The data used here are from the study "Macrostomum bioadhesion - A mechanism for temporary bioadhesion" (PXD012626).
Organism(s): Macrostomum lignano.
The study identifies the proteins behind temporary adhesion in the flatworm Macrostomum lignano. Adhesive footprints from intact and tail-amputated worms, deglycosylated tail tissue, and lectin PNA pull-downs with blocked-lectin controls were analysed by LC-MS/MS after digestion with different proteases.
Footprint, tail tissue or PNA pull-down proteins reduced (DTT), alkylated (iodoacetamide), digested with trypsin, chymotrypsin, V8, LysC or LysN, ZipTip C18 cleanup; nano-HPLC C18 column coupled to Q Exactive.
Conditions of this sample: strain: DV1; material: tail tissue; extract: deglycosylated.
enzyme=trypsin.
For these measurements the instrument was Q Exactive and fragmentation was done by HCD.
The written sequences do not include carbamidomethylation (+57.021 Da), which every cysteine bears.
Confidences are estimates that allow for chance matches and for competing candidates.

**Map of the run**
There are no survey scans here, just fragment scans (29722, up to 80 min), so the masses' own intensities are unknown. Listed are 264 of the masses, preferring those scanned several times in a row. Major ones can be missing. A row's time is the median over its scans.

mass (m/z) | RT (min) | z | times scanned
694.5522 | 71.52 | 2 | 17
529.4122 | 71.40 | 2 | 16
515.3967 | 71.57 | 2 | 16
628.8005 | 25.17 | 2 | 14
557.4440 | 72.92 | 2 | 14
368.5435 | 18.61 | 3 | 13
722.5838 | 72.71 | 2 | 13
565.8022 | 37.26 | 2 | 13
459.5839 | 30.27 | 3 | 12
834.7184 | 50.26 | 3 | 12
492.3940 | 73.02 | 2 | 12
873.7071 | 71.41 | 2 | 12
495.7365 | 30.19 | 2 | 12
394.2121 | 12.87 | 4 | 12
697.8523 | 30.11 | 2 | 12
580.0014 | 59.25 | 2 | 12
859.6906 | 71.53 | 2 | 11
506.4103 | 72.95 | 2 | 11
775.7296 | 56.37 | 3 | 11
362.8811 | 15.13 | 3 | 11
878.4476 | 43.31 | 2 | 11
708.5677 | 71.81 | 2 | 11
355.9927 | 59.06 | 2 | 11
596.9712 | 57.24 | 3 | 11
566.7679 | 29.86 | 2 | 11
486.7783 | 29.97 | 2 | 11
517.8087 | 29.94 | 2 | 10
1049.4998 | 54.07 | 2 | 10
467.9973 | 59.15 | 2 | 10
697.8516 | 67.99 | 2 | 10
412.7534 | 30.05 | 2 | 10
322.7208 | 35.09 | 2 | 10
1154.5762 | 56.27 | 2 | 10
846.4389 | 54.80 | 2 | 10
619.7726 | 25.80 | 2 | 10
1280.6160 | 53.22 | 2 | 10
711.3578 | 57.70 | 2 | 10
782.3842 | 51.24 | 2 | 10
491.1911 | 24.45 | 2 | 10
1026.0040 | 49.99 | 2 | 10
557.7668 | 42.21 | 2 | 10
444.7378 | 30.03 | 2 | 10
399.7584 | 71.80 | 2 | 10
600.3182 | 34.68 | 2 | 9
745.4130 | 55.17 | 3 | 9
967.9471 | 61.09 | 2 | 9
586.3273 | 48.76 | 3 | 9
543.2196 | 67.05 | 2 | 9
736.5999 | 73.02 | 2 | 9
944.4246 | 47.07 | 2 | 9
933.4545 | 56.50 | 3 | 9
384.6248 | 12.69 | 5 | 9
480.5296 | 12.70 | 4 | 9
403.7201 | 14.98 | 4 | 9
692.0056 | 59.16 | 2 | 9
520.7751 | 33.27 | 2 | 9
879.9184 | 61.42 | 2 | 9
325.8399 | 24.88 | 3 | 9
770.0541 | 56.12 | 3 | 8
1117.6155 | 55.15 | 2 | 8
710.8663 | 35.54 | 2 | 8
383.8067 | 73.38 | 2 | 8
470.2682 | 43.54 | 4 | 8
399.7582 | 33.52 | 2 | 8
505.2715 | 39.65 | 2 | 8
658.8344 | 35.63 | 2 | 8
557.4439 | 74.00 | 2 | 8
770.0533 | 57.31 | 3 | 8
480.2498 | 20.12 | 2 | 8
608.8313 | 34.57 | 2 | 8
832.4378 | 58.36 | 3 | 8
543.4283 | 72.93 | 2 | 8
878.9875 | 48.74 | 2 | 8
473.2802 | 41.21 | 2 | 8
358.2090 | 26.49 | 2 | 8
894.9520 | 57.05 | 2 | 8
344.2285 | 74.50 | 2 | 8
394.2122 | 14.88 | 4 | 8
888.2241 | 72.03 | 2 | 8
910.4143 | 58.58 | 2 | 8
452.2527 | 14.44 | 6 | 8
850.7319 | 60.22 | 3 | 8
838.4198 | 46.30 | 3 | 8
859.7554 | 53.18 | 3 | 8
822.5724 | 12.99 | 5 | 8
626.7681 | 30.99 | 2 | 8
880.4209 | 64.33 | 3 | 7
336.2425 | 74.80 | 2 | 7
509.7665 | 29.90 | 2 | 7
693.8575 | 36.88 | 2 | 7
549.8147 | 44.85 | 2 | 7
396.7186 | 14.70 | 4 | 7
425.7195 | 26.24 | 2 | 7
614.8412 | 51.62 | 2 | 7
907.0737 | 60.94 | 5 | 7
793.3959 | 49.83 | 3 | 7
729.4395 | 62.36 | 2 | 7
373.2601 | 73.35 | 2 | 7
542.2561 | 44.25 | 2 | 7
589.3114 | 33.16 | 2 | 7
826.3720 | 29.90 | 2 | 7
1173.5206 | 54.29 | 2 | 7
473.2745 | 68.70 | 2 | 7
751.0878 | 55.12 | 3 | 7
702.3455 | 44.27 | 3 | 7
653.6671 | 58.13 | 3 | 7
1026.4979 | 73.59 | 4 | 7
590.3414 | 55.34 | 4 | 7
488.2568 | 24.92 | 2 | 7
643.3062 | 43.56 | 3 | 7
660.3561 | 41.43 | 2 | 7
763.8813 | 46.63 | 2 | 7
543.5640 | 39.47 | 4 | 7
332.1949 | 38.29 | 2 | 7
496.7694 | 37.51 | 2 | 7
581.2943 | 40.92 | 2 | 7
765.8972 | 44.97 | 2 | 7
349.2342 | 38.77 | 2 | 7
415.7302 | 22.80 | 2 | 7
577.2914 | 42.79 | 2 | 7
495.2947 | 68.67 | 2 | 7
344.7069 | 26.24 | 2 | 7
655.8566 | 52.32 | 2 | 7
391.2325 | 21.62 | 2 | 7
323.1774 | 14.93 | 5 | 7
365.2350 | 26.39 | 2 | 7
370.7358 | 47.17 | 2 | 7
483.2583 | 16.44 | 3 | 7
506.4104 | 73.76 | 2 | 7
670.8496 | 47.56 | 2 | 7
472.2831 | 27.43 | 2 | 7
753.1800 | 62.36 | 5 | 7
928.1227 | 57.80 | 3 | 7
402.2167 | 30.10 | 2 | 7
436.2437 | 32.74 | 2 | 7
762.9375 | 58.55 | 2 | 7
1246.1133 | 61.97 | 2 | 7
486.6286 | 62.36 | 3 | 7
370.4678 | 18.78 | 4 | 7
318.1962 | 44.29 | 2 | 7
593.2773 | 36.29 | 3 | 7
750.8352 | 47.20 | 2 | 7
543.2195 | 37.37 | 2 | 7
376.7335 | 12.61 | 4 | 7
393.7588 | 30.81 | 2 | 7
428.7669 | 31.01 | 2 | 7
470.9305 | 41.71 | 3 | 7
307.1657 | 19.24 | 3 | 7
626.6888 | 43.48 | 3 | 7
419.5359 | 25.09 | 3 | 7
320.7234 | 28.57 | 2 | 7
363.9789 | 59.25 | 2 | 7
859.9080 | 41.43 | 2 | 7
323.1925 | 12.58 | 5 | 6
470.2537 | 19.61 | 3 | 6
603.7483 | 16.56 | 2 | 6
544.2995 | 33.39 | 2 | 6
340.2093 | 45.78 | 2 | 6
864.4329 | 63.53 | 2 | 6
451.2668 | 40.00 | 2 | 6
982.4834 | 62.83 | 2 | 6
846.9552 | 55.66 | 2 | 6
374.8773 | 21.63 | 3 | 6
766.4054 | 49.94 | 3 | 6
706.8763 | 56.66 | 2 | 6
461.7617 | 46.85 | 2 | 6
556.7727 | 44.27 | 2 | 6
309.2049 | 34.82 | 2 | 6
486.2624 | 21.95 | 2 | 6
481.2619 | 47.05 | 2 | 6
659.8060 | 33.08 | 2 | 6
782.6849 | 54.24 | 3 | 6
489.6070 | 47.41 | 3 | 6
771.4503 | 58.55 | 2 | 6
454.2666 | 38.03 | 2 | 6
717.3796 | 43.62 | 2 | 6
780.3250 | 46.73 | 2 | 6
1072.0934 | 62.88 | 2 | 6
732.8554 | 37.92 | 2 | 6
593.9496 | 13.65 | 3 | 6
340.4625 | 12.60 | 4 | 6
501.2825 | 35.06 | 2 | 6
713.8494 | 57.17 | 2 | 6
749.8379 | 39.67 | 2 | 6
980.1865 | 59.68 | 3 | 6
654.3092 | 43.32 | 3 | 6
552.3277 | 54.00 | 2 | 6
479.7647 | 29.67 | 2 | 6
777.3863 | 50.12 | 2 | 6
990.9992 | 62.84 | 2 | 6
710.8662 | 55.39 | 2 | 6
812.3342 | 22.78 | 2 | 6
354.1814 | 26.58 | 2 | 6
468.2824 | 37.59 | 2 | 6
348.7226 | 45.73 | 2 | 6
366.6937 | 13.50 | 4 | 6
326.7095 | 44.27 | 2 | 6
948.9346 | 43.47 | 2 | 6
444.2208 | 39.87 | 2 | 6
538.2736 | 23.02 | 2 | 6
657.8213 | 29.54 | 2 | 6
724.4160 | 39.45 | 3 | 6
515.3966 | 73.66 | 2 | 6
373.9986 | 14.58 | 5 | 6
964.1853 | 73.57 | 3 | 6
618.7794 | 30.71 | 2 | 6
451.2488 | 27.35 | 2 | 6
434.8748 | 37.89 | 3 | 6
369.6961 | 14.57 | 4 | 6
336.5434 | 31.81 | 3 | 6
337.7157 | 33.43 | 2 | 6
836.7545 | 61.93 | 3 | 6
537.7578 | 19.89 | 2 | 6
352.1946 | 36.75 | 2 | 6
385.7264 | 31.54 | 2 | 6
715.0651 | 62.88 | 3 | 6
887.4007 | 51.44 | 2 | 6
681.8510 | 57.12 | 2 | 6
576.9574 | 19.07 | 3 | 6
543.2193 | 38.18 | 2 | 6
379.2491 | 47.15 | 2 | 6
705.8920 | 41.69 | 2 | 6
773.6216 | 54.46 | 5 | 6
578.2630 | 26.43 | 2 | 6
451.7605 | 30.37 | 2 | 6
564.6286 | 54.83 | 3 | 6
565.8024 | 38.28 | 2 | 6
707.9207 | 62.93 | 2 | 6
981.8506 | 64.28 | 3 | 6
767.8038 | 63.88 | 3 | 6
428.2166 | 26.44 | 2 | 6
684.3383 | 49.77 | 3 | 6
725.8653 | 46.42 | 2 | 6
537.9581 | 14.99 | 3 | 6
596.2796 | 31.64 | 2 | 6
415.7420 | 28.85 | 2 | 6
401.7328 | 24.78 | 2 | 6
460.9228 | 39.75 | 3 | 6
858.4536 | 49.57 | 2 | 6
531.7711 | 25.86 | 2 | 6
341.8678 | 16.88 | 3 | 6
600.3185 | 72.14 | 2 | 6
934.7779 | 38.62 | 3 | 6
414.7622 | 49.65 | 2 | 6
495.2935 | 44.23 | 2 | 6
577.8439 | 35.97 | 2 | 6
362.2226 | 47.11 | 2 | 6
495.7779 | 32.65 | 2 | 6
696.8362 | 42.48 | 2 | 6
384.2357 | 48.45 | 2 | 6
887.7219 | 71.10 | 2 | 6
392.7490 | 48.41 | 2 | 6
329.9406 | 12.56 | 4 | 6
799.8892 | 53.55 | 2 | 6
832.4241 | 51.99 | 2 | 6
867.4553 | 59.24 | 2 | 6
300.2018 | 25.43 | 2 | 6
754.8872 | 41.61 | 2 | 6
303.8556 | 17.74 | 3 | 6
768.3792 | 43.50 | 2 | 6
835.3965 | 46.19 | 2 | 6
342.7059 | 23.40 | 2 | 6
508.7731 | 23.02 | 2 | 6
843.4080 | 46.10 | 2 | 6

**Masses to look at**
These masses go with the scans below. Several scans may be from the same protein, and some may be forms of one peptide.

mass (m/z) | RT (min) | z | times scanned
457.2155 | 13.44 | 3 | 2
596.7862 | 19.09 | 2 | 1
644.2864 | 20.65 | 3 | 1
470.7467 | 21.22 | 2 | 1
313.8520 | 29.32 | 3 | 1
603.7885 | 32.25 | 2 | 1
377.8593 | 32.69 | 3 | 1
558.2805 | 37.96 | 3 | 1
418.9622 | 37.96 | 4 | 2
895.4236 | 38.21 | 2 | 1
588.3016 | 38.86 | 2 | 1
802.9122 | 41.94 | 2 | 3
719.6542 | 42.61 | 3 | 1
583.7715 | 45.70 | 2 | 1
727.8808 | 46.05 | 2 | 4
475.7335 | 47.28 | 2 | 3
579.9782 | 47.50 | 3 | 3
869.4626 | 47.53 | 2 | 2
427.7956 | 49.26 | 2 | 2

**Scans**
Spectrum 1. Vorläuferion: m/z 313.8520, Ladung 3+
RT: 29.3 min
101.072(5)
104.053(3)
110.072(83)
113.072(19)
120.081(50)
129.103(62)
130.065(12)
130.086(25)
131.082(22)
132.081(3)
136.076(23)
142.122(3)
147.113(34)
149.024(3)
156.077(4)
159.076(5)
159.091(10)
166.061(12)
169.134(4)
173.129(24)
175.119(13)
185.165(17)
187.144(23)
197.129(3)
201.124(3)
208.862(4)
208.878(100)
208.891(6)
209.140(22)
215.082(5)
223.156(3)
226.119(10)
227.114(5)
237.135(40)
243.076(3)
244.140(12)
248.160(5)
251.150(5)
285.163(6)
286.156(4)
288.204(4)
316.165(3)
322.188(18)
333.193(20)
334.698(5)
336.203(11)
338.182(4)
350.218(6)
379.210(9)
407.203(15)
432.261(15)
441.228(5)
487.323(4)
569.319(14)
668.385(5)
Peak annotations: immonium H at 110.072 | y1-H2O at 129.103 | y1-NH3 at 130.086 | a2 at 131.082 | y1 at 147.113 | b2 at 159.076 | immonium W at 159.091 | y4 2+ at 285.163 | y2-NH3 at 316.165 | y2 at 333.193 | y5 2+ at 334.698 | internal-VHV at 336.203 | internal-IVH at 350.218 | y3 at 432.261 | y4 at 569.319 | y5 at 668.385
Best hit: GTIVHVWK (99%)
Source protein: beta-N-acetylhexosaminidase (A0A1I8HUS4)

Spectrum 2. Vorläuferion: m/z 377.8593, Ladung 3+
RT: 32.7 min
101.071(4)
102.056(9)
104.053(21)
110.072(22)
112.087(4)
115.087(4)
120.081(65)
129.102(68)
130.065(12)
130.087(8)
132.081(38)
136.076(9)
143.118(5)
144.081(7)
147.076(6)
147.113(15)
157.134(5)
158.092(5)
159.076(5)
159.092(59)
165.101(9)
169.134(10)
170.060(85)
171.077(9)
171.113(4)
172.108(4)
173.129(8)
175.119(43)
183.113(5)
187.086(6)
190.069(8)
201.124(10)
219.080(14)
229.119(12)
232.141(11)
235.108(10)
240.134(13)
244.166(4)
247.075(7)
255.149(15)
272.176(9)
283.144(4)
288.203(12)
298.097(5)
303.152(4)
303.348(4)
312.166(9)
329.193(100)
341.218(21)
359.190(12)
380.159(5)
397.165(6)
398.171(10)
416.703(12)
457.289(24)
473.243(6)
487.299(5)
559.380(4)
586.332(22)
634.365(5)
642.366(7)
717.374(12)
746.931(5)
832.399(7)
Peak annotations: immonium E at 102.056 | immonium M at 104.053 | immonium R-NH3 at 112.087 | y1-NH3 at 158.092 | immonium W at 159.092 | y3 2+ at 165.101 | y1 at 175.119 | y2 at 232.141 | a2 at 272.176 | y3-NH3 at 312.166 | y3 at 329.193 | y6 2+ at 359.190 | y7 2+ at 416.703 | y4 at 457.289 | y8 2+ at 473.243 | y5 at 586.332 | y6 at 717.374 | y7 at 832.399
Best hit: WLDMEKPGR (99%)
Source protein: Uncharacterized protein (BOX15_Mlig007627g1, A0A267ENW8)

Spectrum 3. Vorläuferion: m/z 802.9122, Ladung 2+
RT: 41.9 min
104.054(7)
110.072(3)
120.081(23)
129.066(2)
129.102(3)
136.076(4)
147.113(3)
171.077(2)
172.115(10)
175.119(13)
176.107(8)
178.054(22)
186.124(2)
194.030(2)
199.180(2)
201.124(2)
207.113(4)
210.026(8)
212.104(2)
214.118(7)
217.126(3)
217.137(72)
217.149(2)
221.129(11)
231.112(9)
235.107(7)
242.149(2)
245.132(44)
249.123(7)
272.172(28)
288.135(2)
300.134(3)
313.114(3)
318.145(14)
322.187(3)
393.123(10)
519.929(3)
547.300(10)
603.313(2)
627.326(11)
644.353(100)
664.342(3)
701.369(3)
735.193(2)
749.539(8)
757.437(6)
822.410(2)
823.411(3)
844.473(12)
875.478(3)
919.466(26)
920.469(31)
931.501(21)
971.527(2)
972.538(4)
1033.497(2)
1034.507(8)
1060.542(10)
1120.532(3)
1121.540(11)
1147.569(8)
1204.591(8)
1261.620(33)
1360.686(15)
Peak annotations: immonium M at 104.054 | immonium F at 120.081 | y1 at 175.119 | internal-SL at 201.124 | internal-VGG at 214.118 | a2 at 217.137 | b2 at 245.132 | y2 at 322.187 | y4 at 547.300 | y5-NH3 at 627.326 | y5 at 644.353 | y6 at 757.437 | y7 at 844.473 | y8 at 931.501 | y9 at 1060.542 | y10 at 1147.569 | y11 at 1204.591 | y12 at 1261.620 | y13 at 1360.686
Best hit: MIVGGSESSLPPQFR (99%)
Source protein: Uncharacterized protein (BOX15_Mlig001234g2, A0A267FTS7)

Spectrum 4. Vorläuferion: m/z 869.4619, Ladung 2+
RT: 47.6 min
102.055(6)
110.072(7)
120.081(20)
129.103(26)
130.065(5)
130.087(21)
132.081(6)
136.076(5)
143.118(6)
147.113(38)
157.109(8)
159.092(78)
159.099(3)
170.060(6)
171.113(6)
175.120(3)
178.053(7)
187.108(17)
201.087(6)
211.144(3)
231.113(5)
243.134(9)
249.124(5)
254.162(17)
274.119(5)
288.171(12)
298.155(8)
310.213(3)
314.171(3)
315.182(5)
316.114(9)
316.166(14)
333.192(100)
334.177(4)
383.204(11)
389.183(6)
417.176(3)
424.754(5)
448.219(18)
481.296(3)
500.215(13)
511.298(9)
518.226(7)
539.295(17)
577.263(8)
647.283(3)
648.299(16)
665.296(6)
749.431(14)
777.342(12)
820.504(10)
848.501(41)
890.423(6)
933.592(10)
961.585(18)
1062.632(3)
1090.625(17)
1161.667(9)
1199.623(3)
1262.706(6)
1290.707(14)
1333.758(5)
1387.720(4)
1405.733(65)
Peak annotations: immonium E at 102.055 | y1-H2O at 129.103 | y1-NH3 at 130.087 | y1 at 147.113 | immonium W at 159.092 | internal-EA at 201.087 | internal-PL at 211.144 | internal-IE at 243.134 | b2 at 254.162 | internal-VPL at 310.213 | internal-IEA at 314.171 | y2-H2O at 315.182 | internal-AED at 316.114 | y2-NH3 at 316.166 | y2 at 333.192 | b3 at 383.204 | b8 2+ at 424.754 | y3 at 448.219 | b9 2+ at 481.296 | a5 at 511.298 | b5 at 539.295 | y4 at 577.263 | y5 at 648.299 | b7 at 749.431 | y6 at 777.342 | a8 at 820.504 | b8 at 848.501 | y7 at 890.423 | a9 at 933.592 | b9 at 961.585 | a10 at 1062.632 | b10 at 1090.625 | b11 at 1161.667 | y10 at 1199.623 | a12 at 1262.706 | b12 at 1290.707 | b13-H2O at 1387.720 | b13 at 1405.733
Best hit: RPEGVPLVIEAEDWK (99%)
Source protein: Uncharacterized protein (BOX15_Mlig007627g1, A0A267ENW8)

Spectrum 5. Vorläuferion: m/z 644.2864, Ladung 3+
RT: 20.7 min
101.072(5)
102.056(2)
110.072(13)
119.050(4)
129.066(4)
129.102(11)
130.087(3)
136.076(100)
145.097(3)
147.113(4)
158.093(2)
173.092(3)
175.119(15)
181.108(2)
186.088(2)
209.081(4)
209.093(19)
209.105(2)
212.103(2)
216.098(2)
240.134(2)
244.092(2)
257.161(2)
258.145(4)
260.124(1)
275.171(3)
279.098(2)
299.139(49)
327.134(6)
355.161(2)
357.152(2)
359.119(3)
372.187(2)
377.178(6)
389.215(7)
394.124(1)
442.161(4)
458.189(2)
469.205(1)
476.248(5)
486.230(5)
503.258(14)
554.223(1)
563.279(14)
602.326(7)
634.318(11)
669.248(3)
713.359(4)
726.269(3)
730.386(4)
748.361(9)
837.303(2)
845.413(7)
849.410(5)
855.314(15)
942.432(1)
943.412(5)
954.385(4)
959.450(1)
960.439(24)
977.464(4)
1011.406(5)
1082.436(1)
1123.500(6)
Peak annotations: immonium E at 102.056 | immonium H at 110.072 | a2 at 145.097 | y1-NH3 at 158.093 | b2 at 173.092 | y1 at 175.119 | internal-ASV-H2O at 240.134 | internal-ASV at 258.145 | internal-NASV at 372.187 | y3 at 377.178 | y4 at 476.248 | b5 at 554.223 | y5 at 563.279 | y6 at 634.318 | b6 at 669.248 | b7 at 726.269 | y7 at 748.361 | b8-H2O at 837.303 | y8 at 849.410 | b8 at 855.314 | b9 at 954.385 | y10-H2O at 959.450 | y10-NH3 at 960.439 | y10 at 977.464 | b10 at 1011.406 | b11 at 1082.436
Best hit: TAEHDDGEVGATNASVSDR (99%)
Source protein: Uncharacterized protein (BOX15_Mlig022520g1, A0A267E942)

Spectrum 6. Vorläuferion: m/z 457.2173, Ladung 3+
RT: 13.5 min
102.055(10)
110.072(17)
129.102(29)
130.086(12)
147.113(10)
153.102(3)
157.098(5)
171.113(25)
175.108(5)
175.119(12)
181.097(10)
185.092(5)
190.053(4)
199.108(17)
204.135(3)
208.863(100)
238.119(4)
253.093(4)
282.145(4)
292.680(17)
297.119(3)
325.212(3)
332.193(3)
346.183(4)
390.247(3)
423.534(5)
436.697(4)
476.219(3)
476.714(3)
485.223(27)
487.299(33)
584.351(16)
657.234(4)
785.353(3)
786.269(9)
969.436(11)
Peak annotations: immonium H at 110.072 | y1-H2O at 129.102 | y1-NH3 at 130.086 | y1 at 147.113 | a2 at 171.113 | b2-H2O at 181.097 | b2 at 199.108 | y2 at 204.135 | b3-H2O at 282.145 | y4 at 332.193 | y13 3+ at 423.534 | y9 2+ at 436.697 | y10-H2O 2+ at 476.219 | y10-NH3 2+ at 476.714 | y10 2+ at 485.223 | y8 at 785.353 | y10 at 969.436
Best hit: TPTTPSSNHDGAGK (99%)
Source protein: non-specific serine/threonine protein kinase (A0A1I8ILC7)

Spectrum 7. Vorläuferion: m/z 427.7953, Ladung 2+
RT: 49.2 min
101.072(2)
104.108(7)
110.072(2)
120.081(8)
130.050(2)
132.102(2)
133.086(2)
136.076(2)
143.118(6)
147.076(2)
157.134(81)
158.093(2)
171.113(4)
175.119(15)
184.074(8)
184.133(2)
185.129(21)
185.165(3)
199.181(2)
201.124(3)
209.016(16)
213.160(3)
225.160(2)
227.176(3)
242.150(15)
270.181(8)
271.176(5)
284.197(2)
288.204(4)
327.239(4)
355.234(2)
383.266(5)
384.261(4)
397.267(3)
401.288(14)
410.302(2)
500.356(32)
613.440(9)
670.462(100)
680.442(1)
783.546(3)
Peak annotations: internal-LG-CO at 143.118 | a2 at 157.134 | y1-NH3 at 158.093 | internal-LG at 171.113 | y1 at 175.119 | b2 at 185.129 | internal-LV-CO at 185.165 | internal-LL-CO at 199.181 | internal-LV at 213.160 | internal-LL at 227.176 | b3 at 242.150 | internal-GLV at 270.181 | y2-NH3 at 271.176 | internal-LGL at 284.197 | y2 at 288.204 | a4 at 327.239 | b4 at 355.234 | internal-LGLV at 383.266 | y3-NH3 at 384.261 | y3 at 401.288 | y4 at 500.356 | y5 at 613.440 | y6 at 670.462 | y7 at 783.546
Best hit: ALGLVLLR (99%)
Source protein: Sm protein B (BOX15_Mlig033555g4, A0A267FXY9)

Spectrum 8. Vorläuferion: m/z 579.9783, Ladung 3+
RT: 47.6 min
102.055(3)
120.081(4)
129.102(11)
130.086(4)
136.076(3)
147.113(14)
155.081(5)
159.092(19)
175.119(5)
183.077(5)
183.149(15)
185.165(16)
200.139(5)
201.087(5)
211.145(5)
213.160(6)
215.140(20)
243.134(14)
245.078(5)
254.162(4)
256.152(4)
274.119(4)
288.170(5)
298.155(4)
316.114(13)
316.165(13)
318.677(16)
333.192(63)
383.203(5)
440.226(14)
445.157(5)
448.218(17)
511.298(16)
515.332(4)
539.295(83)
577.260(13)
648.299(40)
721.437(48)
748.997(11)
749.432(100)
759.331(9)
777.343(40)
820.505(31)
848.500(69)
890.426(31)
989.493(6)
Same neutral mass as scan 4, at another charge and at about the same time. The peaks in common include that scan's b8, y1, y2, y3, y4, y5, y6 and y7.
Peak annotations: immonium E at 102.055 | y1-H2O at 129.102 | y1-NH3 at 130.086 | y1 at 147.113 | immonium W at 159.092 | internal-EA-H2O at 183.077 | internal-PL-CO at 183.149 | internal-LV-CO at 185.165 | internal-EA at 201.087 | internal-PL at 211.145 | internal-LV at 213.160 | internal-IE-CO at 215.140 | internal-IE at 243.134 | internal-ED at 245.078 | b2 at 254.162 | internal-AED at 316.114 | y2-NH3 at 316.165 | b6 2+ at 318.677 | y2 at 333.192 | b3 at 383.203 | b4 at 440.226 | internal-EAED at 445.157 | y3 at 448.218 | a5 at 511.298 | b5 at 539.295 | y4 at 577.260 | y5 at 648.299 | a7 at 721.437 | b7 at 749.432 | y6-H2O at 759.331 | y6 at 777.343 | a8 at 820.505 | b8 at 848.500 | y7 at 890.426 | y8 at 989.493
Best hit: RPEGVPLVIEAEDWK (99%)
Source protein: Uncharacterized protein (BOX15_Mlig007627g1, A0A267ENW8)

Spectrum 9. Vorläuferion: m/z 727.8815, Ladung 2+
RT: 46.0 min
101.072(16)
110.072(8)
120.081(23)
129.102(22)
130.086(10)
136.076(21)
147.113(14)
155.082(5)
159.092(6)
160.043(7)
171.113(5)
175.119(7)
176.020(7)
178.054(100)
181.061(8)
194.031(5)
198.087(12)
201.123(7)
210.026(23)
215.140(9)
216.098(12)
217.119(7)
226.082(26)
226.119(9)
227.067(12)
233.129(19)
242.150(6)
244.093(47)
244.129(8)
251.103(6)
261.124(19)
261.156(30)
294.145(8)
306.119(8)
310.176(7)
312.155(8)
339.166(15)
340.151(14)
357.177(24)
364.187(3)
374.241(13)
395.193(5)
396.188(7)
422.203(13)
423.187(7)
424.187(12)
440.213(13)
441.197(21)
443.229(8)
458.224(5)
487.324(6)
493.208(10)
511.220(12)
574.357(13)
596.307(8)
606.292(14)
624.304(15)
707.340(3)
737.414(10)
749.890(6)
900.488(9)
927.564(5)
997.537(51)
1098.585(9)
Peak annotations: none
Best hit: none found

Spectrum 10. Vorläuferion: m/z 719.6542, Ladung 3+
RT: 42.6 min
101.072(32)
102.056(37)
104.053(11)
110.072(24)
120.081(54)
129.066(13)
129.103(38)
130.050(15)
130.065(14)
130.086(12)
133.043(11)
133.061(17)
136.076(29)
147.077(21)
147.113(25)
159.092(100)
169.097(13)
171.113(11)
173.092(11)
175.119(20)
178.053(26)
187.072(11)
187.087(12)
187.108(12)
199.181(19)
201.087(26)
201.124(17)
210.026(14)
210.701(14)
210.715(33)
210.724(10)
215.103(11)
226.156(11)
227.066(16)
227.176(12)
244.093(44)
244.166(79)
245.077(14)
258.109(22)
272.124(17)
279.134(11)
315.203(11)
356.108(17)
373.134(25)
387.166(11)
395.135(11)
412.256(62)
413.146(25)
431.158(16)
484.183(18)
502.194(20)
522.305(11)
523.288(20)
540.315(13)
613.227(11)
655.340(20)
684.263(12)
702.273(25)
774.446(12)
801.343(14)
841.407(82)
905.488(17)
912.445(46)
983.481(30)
Peak annotations: immonium Q at 101.072 | a1 at 102.056 | internal-AG at 129.066 | y1-H2O at 129.103 | y1-NH3 at 130.086 | y1 at 147.113 | immonium W at 159.092 | internal-PA at 169.097 | internal-AV at 171.113 | internal-AE-CO at 173.092 | internal-GE at 187.072 | internal-VD-CO at 187.108 | internal-AE at 201.087 | internal-VD at 215.103 | y2-H2O at 226.156 | b2-H2O at 227.066 | internal-DQ at 244.093 | y2 at 244.166 | b2 at 245.077 | internal-QE at 258.109 | internal-AEA at 272.124 | y3 at 315.203 | internal-DQE at 373.134 | internal-WAE at 387.166 | y4 at 412.256 | b3-H2O at 413.146 | b3 at 431.158 | b4-H2O at 484.183 | b4 at 502.194 | y5-NH3 at 523.288 | y5 at 540.315 | b5-H2O at 613.227 | y6 at 655.340 | b6-H2O at 684.263 | b6 at 702.273 | b7 at 801.343 | y8 at 841.407 | y9 at 912.445 | y10 at 983.481
Best hit: EDWAEAVDQEAAGEDQPAPK at M+1 (99%)
Source protein: Hyaluronan/mRNA-binding protein domain-containing protein (BOX15_Mlig000508g3, A0A267FZQ0)

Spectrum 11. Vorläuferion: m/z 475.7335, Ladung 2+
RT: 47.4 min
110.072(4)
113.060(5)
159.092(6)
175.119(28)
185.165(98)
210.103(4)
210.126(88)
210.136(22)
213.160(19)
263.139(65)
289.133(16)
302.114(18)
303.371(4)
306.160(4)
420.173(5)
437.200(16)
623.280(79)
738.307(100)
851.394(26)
Peak annotations: immonium W at 159.092 | y1 at 175.119 | a2 at 185.165 | b2 at 213.160 | y2-NH3 at 289.133 | internal-DW at 302.114 | y2 at 306.160 | y3-NH3 at 420.173 | y3 at 437.200 | y4 at 623.280 | y5 at 738.307 | y6 at 851.394
Best hit: VLDWMMR (99%)
Source protein: Uncharacterized protein (BOX15_Mlig007627g1, A0A267ENW8)

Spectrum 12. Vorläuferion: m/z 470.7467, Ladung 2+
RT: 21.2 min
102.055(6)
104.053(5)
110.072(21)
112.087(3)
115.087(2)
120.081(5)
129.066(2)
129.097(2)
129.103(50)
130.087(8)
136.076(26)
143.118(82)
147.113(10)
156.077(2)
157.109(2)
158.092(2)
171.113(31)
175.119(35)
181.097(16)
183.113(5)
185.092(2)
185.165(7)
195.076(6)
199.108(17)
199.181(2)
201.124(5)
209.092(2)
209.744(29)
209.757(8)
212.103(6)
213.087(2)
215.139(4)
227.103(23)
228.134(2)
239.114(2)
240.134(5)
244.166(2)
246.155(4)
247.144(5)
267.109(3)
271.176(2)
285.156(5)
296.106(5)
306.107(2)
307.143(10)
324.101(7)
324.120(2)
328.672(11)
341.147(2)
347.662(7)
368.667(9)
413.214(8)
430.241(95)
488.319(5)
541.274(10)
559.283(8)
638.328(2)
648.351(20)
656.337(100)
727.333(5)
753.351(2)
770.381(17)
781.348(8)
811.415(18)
Peak annotations: immonium E at 102.055 | immonium R-NH3 at 112.087 | a2 at 143.118 | y1-H2O at 157.109 | y1-NH3 at 158.092 | b2 at 171.113 | y1 at 175.119 | internal-PS at 185.092 | internal-PE-CO at 199.108 | internal-PE-H2O at 209.092 | internal-NP at 212.103 | internal-PE at 227.103 | internal-LN at 228.134 | y2 at 246.155 | b3 at 285.156 | y6 2+ at 328.672 | internal-NPE at 341.147 | y4-NH3 at 413.214 | y4 at 430.241 | y5-H2O at 541.274 | y5 at 559.283 | y6-H2O at 638.328 | y6 at 656.337 | y7-NH3 at 753.351 | y7 at 770.381
Best hit: GLNPEPSAR (99%)
Source protein: beta-N-acetylhexosaminidase (A0A1I8HUS4)

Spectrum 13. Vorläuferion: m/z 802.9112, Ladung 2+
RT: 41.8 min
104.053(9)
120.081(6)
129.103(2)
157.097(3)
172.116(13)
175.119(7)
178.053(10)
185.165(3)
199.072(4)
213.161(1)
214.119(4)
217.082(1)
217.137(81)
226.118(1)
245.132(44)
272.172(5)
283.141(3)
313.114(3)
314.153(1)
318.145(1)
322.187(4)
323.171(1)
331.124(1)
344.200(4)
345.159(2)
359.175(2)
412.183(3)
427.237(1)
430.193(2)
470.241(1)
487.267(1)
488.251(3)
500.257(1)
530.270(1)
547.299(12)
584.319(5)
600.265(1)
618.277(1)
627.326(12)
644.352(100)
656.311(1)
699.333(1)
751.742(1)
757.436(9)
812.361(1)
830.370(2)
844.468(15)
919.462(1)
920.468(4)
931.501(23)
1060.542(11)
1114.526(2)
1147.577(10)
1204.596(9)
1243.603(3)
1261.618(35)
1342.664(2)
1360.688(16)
Same precursor as scan 3 and at about the same time. The peaks in common include that scan's y6, y7, y8, y9, y10, y11, y12 and y13.
Peak annotations: immonium M at 104.053 | immonium F at 120.081 | internal-VG-CO at 129.103 | internal-VG at 157.097 | y1 at 175.119 | internal-IV-CO at 185.165 | internal-SE-H2O at 199.072 | internal-IV at 213.161 | internal-VGG at 214.119 | internal-SE at 217.082 | a2 at 217.137 | internal-PQ at 226.118 | b2 at 245.132 | y2 at 322.187 | internal-PPQ at 323.171 | internal-GGSE at 331.124 | b3 at 344.200 | internal-PPQF at 470.241 | y4-NH3 at 530.270 | y4 at 547.299 | y5-NH3 at 627.326 | y5 at 644.352 | b7-H2O at 656.311 | y6 at 757.436 | b9-H2O at 830.370 | y7 at 844.468 | y8 at 931.501 | y9 at 1060.542 | y10 at 1147.577 | y11 at 1204.596 | y12-H2O at 1243.603 | y12 at 1261.618 | y13-H2O at 1342.664 | y13 at 1360.688
Best hit: MIVGGSESSLPPQFR (99%)
Source protein: Uncharacterized protein (BOX15_Mlig001234g2, A0A267FTS7)

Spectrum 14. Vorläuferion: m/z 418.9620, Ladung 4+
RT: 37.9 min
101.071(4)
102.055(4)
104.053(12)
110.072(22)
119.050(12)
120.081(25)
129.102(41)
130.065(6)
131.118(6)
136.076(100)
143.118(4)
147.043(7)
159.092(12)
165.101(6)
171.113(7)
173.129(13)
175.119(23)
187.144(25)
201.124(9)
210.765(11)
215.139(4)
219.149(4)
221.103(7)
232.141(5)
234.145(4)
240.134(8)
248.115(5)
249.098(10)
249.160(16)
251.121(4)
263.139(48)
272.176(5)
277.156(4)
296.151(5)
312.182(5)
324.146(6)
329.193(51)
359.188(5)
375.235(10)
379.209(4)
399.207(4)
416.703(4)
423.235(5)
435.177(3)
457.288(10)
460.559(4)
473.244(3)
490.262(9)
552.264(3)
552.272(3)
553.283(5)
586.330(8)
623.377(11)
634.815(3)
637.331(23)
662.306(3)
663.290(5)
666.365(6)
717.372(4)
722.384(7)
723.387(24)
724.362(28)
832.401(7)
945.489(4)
Compared with scan 2, the neutral mass is about 541.26 Da heavier. The peaks in common include that scan's y3 2+, y4, y5, y6, y6 2+, y7, y7 2+ and y8 2+.
Peak annotations: immonium Q at 101.071 | immonium E at 102.055 | immonium M at 104.053 | immonium H at 110.072 | immonium Y at 136.076 | immonium W at 159.092 | y3 2+ at 165.101 | y1 at 175.119 | y2 at 232.141 | a2 at 249.160 | b2 at 277.156 | internal-HW-CO at 296.151 | internal-HW at 324.146 | y3 at 329.193 | y6 2+ at 359.188 | internal-LQH at 379.209 | y7 2+ at 416.703 | y4 at 457.288 | y8 2+ at 473.244 | y5 at 586.330 | y10 2+ at 634.815 | y6 at 717.372 | y7 at 832.401 | y8 at 945.489
Best hit: YLQHWLDMEKPGR (99%)
Source protein: Uncharacterized protein (BOX15_Mlig007627g1, A0A267ENW8)

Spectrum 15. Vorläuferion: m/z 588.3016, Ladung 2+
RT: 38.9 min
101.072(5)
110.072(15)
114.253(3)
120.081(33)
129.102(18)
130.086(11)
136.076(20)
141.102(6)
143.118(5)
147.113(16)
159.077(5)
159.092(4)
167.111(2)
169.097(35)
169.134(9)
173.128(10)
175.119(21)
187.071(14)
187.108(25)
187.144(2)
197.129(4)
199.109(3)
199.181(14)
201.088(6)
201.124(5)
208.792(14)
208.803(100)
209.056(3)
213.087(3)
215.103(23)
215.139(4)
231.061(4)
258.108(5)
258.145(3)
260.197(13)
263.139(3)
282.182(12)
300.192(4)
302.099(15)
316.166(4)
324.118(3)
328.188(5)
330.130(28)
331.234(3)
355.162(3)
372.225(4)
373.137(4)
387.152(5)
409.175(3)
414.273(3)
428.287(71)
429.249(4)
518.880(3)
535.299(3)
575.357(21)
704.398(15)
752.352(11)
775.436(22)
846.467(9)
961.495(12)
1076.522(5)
Peak annotations: immonium F at 120.081 | y1-H2O at 129.102 | y1-NH3 at 130.086 | internal-PA-CO at 141.102 | y1 at 147.113 | internal-DA-CO at 159.077 | internal-PA at 169.097 | internal-DA at 187.071 | a2 at 187.108 | internal-AE at 201.088 | b2 at 215.103 | internal-DD at 231.061 | internal-DAA at 258.108 | y2 at 260.197 | internal-PAL at 282.182 | internal-DDA at 302.099 | internal-FPA at 316.166 | b3 at 330.130 | y3 at 331.234 | internal-DDAA at 373.137 | internal-DAAE at 387.152 | y4 at 428.287 | internal-FPAL at 429.249 | y5 at 575.357 | y6 at 704.398 | y7 at 775.436 | y8 at 846.467 | y9 at 961.495 | y10 at 1076.522
Best hit: VDDAAEFPALK (99%)
Source protein: Hyaluronan/mRNA-binding protein domain-containing protein (BOX15_Mlig000508g3, A0A267FZQ0)

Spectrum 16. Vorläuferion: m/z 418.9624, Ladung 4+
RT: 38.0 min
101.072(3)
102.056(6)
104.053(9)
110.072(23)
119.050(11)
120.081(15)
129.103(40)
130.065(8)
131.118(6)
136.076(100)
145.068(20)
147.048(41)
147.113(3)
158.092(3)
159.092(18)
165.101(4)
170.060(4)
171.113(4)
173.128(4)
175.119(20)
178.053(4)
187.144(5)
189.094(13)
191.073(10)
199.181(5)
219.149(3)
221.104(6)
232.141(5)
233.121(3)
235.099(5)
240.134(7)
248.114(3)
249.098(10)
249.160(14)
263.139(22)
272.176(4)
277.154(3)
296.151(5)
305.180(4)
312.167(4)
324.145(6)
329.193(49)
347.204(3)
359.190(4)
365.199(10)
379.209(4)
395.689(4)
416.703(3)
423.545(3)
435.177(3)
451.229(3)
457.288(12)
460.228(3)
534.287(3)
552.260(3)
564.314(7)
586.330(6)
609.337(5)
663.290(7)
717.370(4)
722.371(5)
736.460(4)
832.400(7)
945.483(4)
The same precursor as scan 14 and at about the same time. Shared peaks include that scan's y3 2+, y4, y5, y6, y6 2+, y7, y7 2+ and y8.
Peak annotations: immonium Q at 101.072 | immonium E at 102.056 | immonium M at 104.053 | immonium H at 110.072 | immonium Y at 136.076 | y1-NH3 at 158.092 | immonium W at 159.092 | y3 2+ at 165.101 | y1 at 175.119 | y2 at 232.141 | a2 at 249.160 | b2 at 277.154 | internal-HW-CO at 296.151 | y3-NH3 at 312.167 | internal-HW at 324.145 | y3 at 329.193 | y6 2+ at 359.190 | internal-LQH at 379.209 | y7 2+ at 416.703 | y10 3+ at 423.545 | y4 at 457.288 | internal-HWLD at 552.260 | y5 at 586.330 | y6 at 717.370 | y7 at 832.400 | y8 at 945.483
Best hit: YLQHWLDMEKPGR (99%)
Source protein: Uncharacterized protein (BOX15_Mlig007627g1, A0A267ENW8)

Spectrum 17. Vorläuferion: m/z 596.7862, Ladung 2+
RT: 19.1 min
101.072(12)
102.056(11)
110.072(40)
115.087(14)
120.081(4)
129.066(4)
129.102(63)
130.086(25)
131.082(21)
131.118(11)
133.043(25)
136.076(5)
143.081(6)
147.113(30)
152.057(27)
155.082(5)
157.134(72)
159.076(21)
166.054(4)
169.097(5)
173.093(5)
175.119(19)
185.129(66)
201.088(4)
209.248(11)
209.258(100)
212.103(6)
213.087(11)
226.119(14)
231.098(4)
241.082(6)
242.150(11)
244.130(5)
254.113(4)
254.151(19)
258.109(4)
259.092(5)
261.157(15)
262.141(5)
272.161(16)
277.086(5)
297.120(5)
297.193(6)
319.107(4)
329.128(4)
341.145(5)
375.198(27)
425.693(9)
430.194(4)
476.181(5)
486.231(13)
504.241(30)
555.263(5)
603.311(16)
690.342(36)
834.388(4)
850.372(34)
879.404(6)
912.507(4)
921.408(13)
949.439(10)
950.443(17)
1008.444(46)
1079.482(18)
Peak annotations: immonium E at 102.056 | y1-H2O at 129.102 | y1-NH3 at 130.086 | internal-AS-CO at 131.082 | immonium C(cam) at 133.043 | y1 at 147.113 | a2 at 157.134 | internal-AS at 159.076 | b2 at 185.129 | y2-NH3 at 244.130 | b3-H2O at 254.151 | y2 at 261.157 | b3 at 272.161 | internal-SAC at 319.107 | y3 at 375.198 | y7 2+ at 425.693 | internal-SVEN at 430.194 | internal-CSVE at 476.181 | y4-H2O at 486.231 | y4 at 504.241 | y5 at 603.311 | y6 at 690.342 | y7 at 850.372 | y8 at 921.408 | y9 at 1008.444 | y10 at 1079.482
Best hit: IASACSVENNK (99%)
Source protein: Contactin (BOX15_Mlig029550g1, A0A267ELW5)

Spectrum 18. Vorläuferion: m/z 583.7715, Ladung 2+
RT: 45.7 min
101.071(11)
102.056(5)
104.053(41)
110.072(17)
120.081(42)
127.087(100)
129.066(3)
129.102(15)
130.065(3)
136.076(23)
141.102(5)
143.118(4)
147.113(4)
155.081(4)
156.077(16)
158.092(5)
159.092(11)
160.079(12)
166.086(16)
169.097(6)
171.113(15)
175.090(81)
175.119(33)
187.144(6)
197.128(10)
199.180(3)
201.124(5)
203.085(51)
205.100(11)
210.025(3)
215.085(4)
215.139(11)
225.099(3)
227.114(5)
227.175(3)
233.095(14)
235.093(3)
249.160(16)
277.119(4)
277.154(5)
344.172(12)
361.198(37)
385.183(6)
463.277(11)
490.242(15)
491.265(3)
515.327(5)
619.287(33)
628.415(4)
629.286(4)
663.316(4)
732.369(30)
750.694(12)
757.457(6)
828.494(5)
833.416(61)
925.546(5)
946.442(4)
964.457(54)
Peak annotations: immonium E at 102.056 | immonium M at 104.053 | y1-NH3 at 158.092 | immonium W at 159.092 | a2 at 175.090 | y1 at 175.119 | internal-TL-CO at 187.144 | internal-TL-H2O at 197.128 | b2 at 203.085 | internal-MT-CO at 205.100 | internal-MT-H2O at 215.085 | internal-TL at 215.139 | internal-MT at 233.095 | y2-NH3 at 344.172 | y2 at 361.198 | y3 at 490.242 | y4 at 619.287 | y5 at 732.369 | y6 at 833.416 | y7-H2O at 946.442 | y7 at 964.457
Best hit: AMMTLEEWR (99%)
Source protein: Hyaluronan/mRNA-binding protein domain-containing protein (BOX15_Mlig000508g3, A0A267FZQ0)

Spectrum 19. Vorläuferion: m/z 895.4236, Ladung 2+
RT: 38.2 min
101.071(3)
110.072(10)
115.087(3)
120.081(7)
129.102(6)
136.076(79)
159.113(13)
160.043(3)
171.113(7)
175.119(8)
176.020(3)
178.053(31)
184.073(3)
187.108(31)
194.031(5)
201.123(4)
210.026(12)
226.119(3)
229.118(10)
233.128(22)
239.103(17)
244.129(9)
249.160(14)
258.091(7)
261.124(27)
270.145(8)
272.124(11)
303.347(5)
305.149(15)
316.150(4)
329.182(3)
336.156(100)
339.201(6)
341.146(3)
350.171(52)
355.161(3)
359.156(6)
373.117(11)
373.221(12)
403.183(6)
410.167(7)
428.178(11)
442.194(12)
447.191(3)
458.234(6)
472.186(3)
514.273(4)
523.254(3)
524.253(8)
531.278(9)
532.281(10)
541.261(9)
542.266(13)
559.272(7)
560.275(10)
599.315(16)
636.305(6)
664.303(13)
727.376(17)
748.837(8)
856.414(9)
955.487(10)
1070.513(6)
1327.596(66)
Peak annotations: immonium Y at 136.076 | a2 at 159.113 | y1 at 175.119 | b2 at 187.108 | internal-GAP at 226.119 | b3 at 350.171 | internal-EGAP at 355.161 | internal-PCD at 373.117 | y3 at 373.221 | internal-PCDV at 472.186 | y5 at 599.315 | y12 2+ at 664.303 | y7 at 727.376 | y8 at 856.414 | y9 at 955.487 | y10 at 1070.513 | y12 at 1327.596
Best hit: SVYLPCDVEGAPEPTR (99%)
Source protein: Contactin (BOX15_Mlig029550g1, A0A267ELW5)

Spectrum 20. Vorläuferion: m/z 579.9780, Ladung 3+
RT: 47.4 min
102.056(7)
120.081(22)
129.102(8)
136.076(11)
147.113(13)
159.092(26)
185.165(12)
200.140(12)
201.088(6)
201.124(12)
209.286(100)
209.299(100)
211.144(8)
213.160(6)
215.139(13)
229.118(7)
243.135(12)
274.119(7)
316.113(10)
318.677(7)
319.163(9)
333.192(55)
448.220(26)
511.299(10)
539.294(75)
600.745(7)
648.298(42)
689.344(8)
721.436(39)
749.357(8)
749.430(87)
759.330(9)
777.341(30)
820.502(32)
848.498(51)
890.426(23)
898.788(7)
Same precursor as scan 8 and at about the same time. The peaks in common include scan 8's b7, b8, y1, y2, y3, y5, y6 and y7.
Peak annotations: immonium E at 102.056 | y1-H2O at 129.102 | y1 at 147.113 | immonium W at 159.092 | internal-LV-CO at 185.165 | internal-EA at 201.088 | internal-PL at 211.144 | internal-LV at 213.160 | internal-IE-CO at 215.139 | internal-IE at 243.135 | internal-AED at 316.113 | b6 2+ at 318.677 | y2 at 333.192 | y3 at 448.220 | a5 at 511.299 | b5 at 539.294 | y5 at 648.298 | a7 at 721.436 | b7 at 749.430 | y6-H2O at 759.330 | y6 at 777.341 | a8 at 820.502 | b8 at 848.498 | y7 at 890.426
Best hit: RPEGVPLVIEAEDWK (99%)
Source protein: Uncharacterized protein (BOX15_Mlig007627g1, A0A267ENW8)

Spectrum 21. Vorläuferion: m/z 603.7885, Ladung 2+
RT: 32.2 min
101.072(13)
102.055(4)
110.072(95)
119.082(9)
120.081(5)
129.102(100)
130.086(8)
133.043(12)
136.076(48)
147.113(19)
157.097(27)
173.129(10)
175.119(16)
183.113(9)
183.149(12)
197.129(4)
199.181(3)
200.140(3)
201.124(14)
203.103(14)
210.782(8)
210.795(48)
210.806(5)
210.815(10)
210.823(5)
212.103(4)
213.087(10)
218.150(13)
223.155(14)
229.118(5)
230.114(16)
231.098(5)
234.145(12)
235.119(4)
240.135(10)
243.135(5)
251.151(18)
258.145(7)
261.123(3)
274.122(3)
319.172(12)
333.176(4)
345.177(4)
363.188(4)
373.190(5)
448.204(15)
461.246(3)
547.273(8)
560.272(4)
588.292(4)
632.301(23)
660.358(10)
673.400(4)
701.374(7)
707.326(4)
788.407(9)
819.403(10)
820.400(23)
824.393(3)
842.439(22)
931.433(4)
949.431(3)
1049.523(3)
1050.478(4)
Peak annotations: immonium E at 102.055 | a2 at 129.102 | y1-NH3 at 130.086 | immonium C(cam) at 133.043 | y1 at 147.113 | b2 at 157.097 | y2-H2O at 200.140 | y2-NH3 at 201.124 | y2 at 218.150 | b3-H2O at 240.135 | b3 at 258.145 | y3 at 333.176 | internal-CLV at 373.190 | y4 at 448.204 | y5 at 547.273 | y6 at 660.358 | y8 at 949.431 | y9 at 1050.478
Best hit: GVTECLVDDAK (99%)
Source protein: receptor protein serine/threonine kinase (A0A1I8H1Z9)

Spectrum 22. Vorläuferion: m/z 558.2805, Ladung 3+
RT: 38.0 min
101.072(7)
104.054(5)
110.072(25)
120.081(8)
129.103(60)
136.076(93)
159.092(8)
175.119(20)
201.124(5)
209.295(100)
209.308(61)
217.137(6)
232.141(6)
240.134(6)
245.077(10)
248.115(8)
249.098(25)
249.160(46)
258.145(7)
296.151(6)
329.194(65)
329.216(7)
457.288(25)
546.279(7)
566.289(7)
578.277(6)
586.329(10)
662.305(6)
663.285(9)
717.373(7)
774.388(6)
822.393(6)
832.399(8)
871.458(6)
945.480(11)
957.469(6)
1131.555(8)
Same neutral mass as scan 14, in a different charge state and at about the same time. Recurring here: that scan's y1, y2, y3, y4, y5, y6, y7 and y8.
Peak annotations: immonium Q at 101.072 | immonium M at 104.054 | immonium H at 110.072 | immonium Y at 136.076 | immonium W at 159.092 | y1 at 175.119 | y2 at 232.141 | internal-EK-H2O at 240.134 | a2 at 249.160 | internal-EK at 258.145 | y3 at 329.194 | y4 at 457.288 | y9 2+ at 566.289 | y5 at 586.329 | y6 at 717.373 | y7 at 832.399 | y8 at 945.480 | y9 at 1131.555
Best hit: YLQHWLDMEKPGR (99%)
Source protein: Uncharacterized protein (BOX15_Mlig007627g1, A0A267ENW8)

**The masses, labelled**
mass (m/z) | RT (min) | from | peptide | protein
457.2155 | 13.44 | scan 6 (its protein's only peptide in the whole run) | TPTTPSSNHDGAGK | non-specific serine/threonine protein kinase (A0A1I8ILC7) (rests on one peptide)
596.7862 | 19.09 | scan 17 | IASACSVENNK | Contactin (A0A267ELW5)
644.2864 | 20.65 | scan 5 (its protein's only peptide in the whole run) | TAEHDDGEVGATNASVSDR | Uncharacterized protein (A0A267E942) (rests on one peptide)
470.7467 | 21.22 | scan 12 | GLNPEPSAR | beta-N-acetylhexosaminidase (A0A1I8HUS4)
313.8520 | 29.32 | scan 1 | GTIVHVWK | beta-N-acetylhexosaminidase (A0A1I8HUS4)
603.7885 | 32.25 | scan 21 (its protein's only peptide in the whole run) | GVTECLVDDAK | receptor protein serine/threonine kinase (A0A1I8H1Z9) (rests on one peptide)
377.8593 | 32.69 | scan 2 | WLDMEKPGR | Uncharacterized protein (A0A267ENW8)
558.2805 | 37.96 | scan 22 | YLQHWLDMEKPGR | Uncharacterized protein (A0A267ENW8)
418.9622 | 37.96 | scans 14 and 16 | YLQHWLDMEKPGR | Uncharacterized protein (A0A267ENW8)
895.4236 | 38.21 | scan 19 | SVYLPCDVEGAPEPTR | Contactin (A0A267ELW5)
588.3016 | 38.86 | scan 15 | VDDAAEFPALK | Hyaluronan/mRNA-binding protein domain-containing protein (A0A267FZQ0)
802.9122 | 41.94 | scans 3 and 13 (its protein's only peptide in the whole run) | MIVGGSESSLPPQFR | Uncharacterized protein (A0A267FTS7) (rests on one peptide)
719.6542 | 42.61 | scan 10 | EDWAEAVDQEAAGEDQPAPK at M+1 | Hyaluronan/mRNA-binding protein domain-containing protein (A0A267FZQ0)
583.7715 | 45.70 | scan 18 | AMMTLEEWR | Hyaluronan/mRNA-binding protein domain-containing protein (A0A267FZQ0)
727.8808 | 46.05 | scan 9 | unknown | -
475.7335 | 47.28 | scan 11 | VLDWMMR | Uncharacterized protein (A0A267ENW8)
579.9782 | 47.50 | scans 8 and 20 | RPEGVPLVIEAEDWK | Uncharacterized protein (A0A267ENW8)
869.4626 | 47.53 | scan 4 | RPEGVPLVIEAEDWK | Uncharacterized protein (A0A267ENW8)
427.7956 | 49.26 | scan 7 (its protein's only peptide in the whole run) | ALGLVLLR | Sm protein B (A0A267FXY9) (rests on one peptide)

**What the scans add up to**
- Scans 1 and 12: 2 peptides of beta-N-acetylhexosaminidase (A0A1I8HUS4). These scans cover residues 288-295 and 408-416 of its 607 residues.
- Scans 2, 4, 8, 11, 14, 16, 20 and 22: 4 peptides of Uncharacterized protein (BOX15_Mlig007627g1, A0A267ENW8). These scans cover residues 449-463, 505-517 and 547-553 of its 633 residues.
- Scans 10, 15 and 18: 3 peptides of Hyaluronan/mRNA-binding protein domain-containing protein (BOX15_Mlig000508g3, A0A267FZQ0). These scans cover residues 347-375 and 504-514 of its 514 residues.
- Scans 17 and 19: 2 peptides of Contactin (BOX15_Mlig029550g1, A0A267ELW5). These scans cover residues 656-671 and 1132-1142 of its 1344 residues.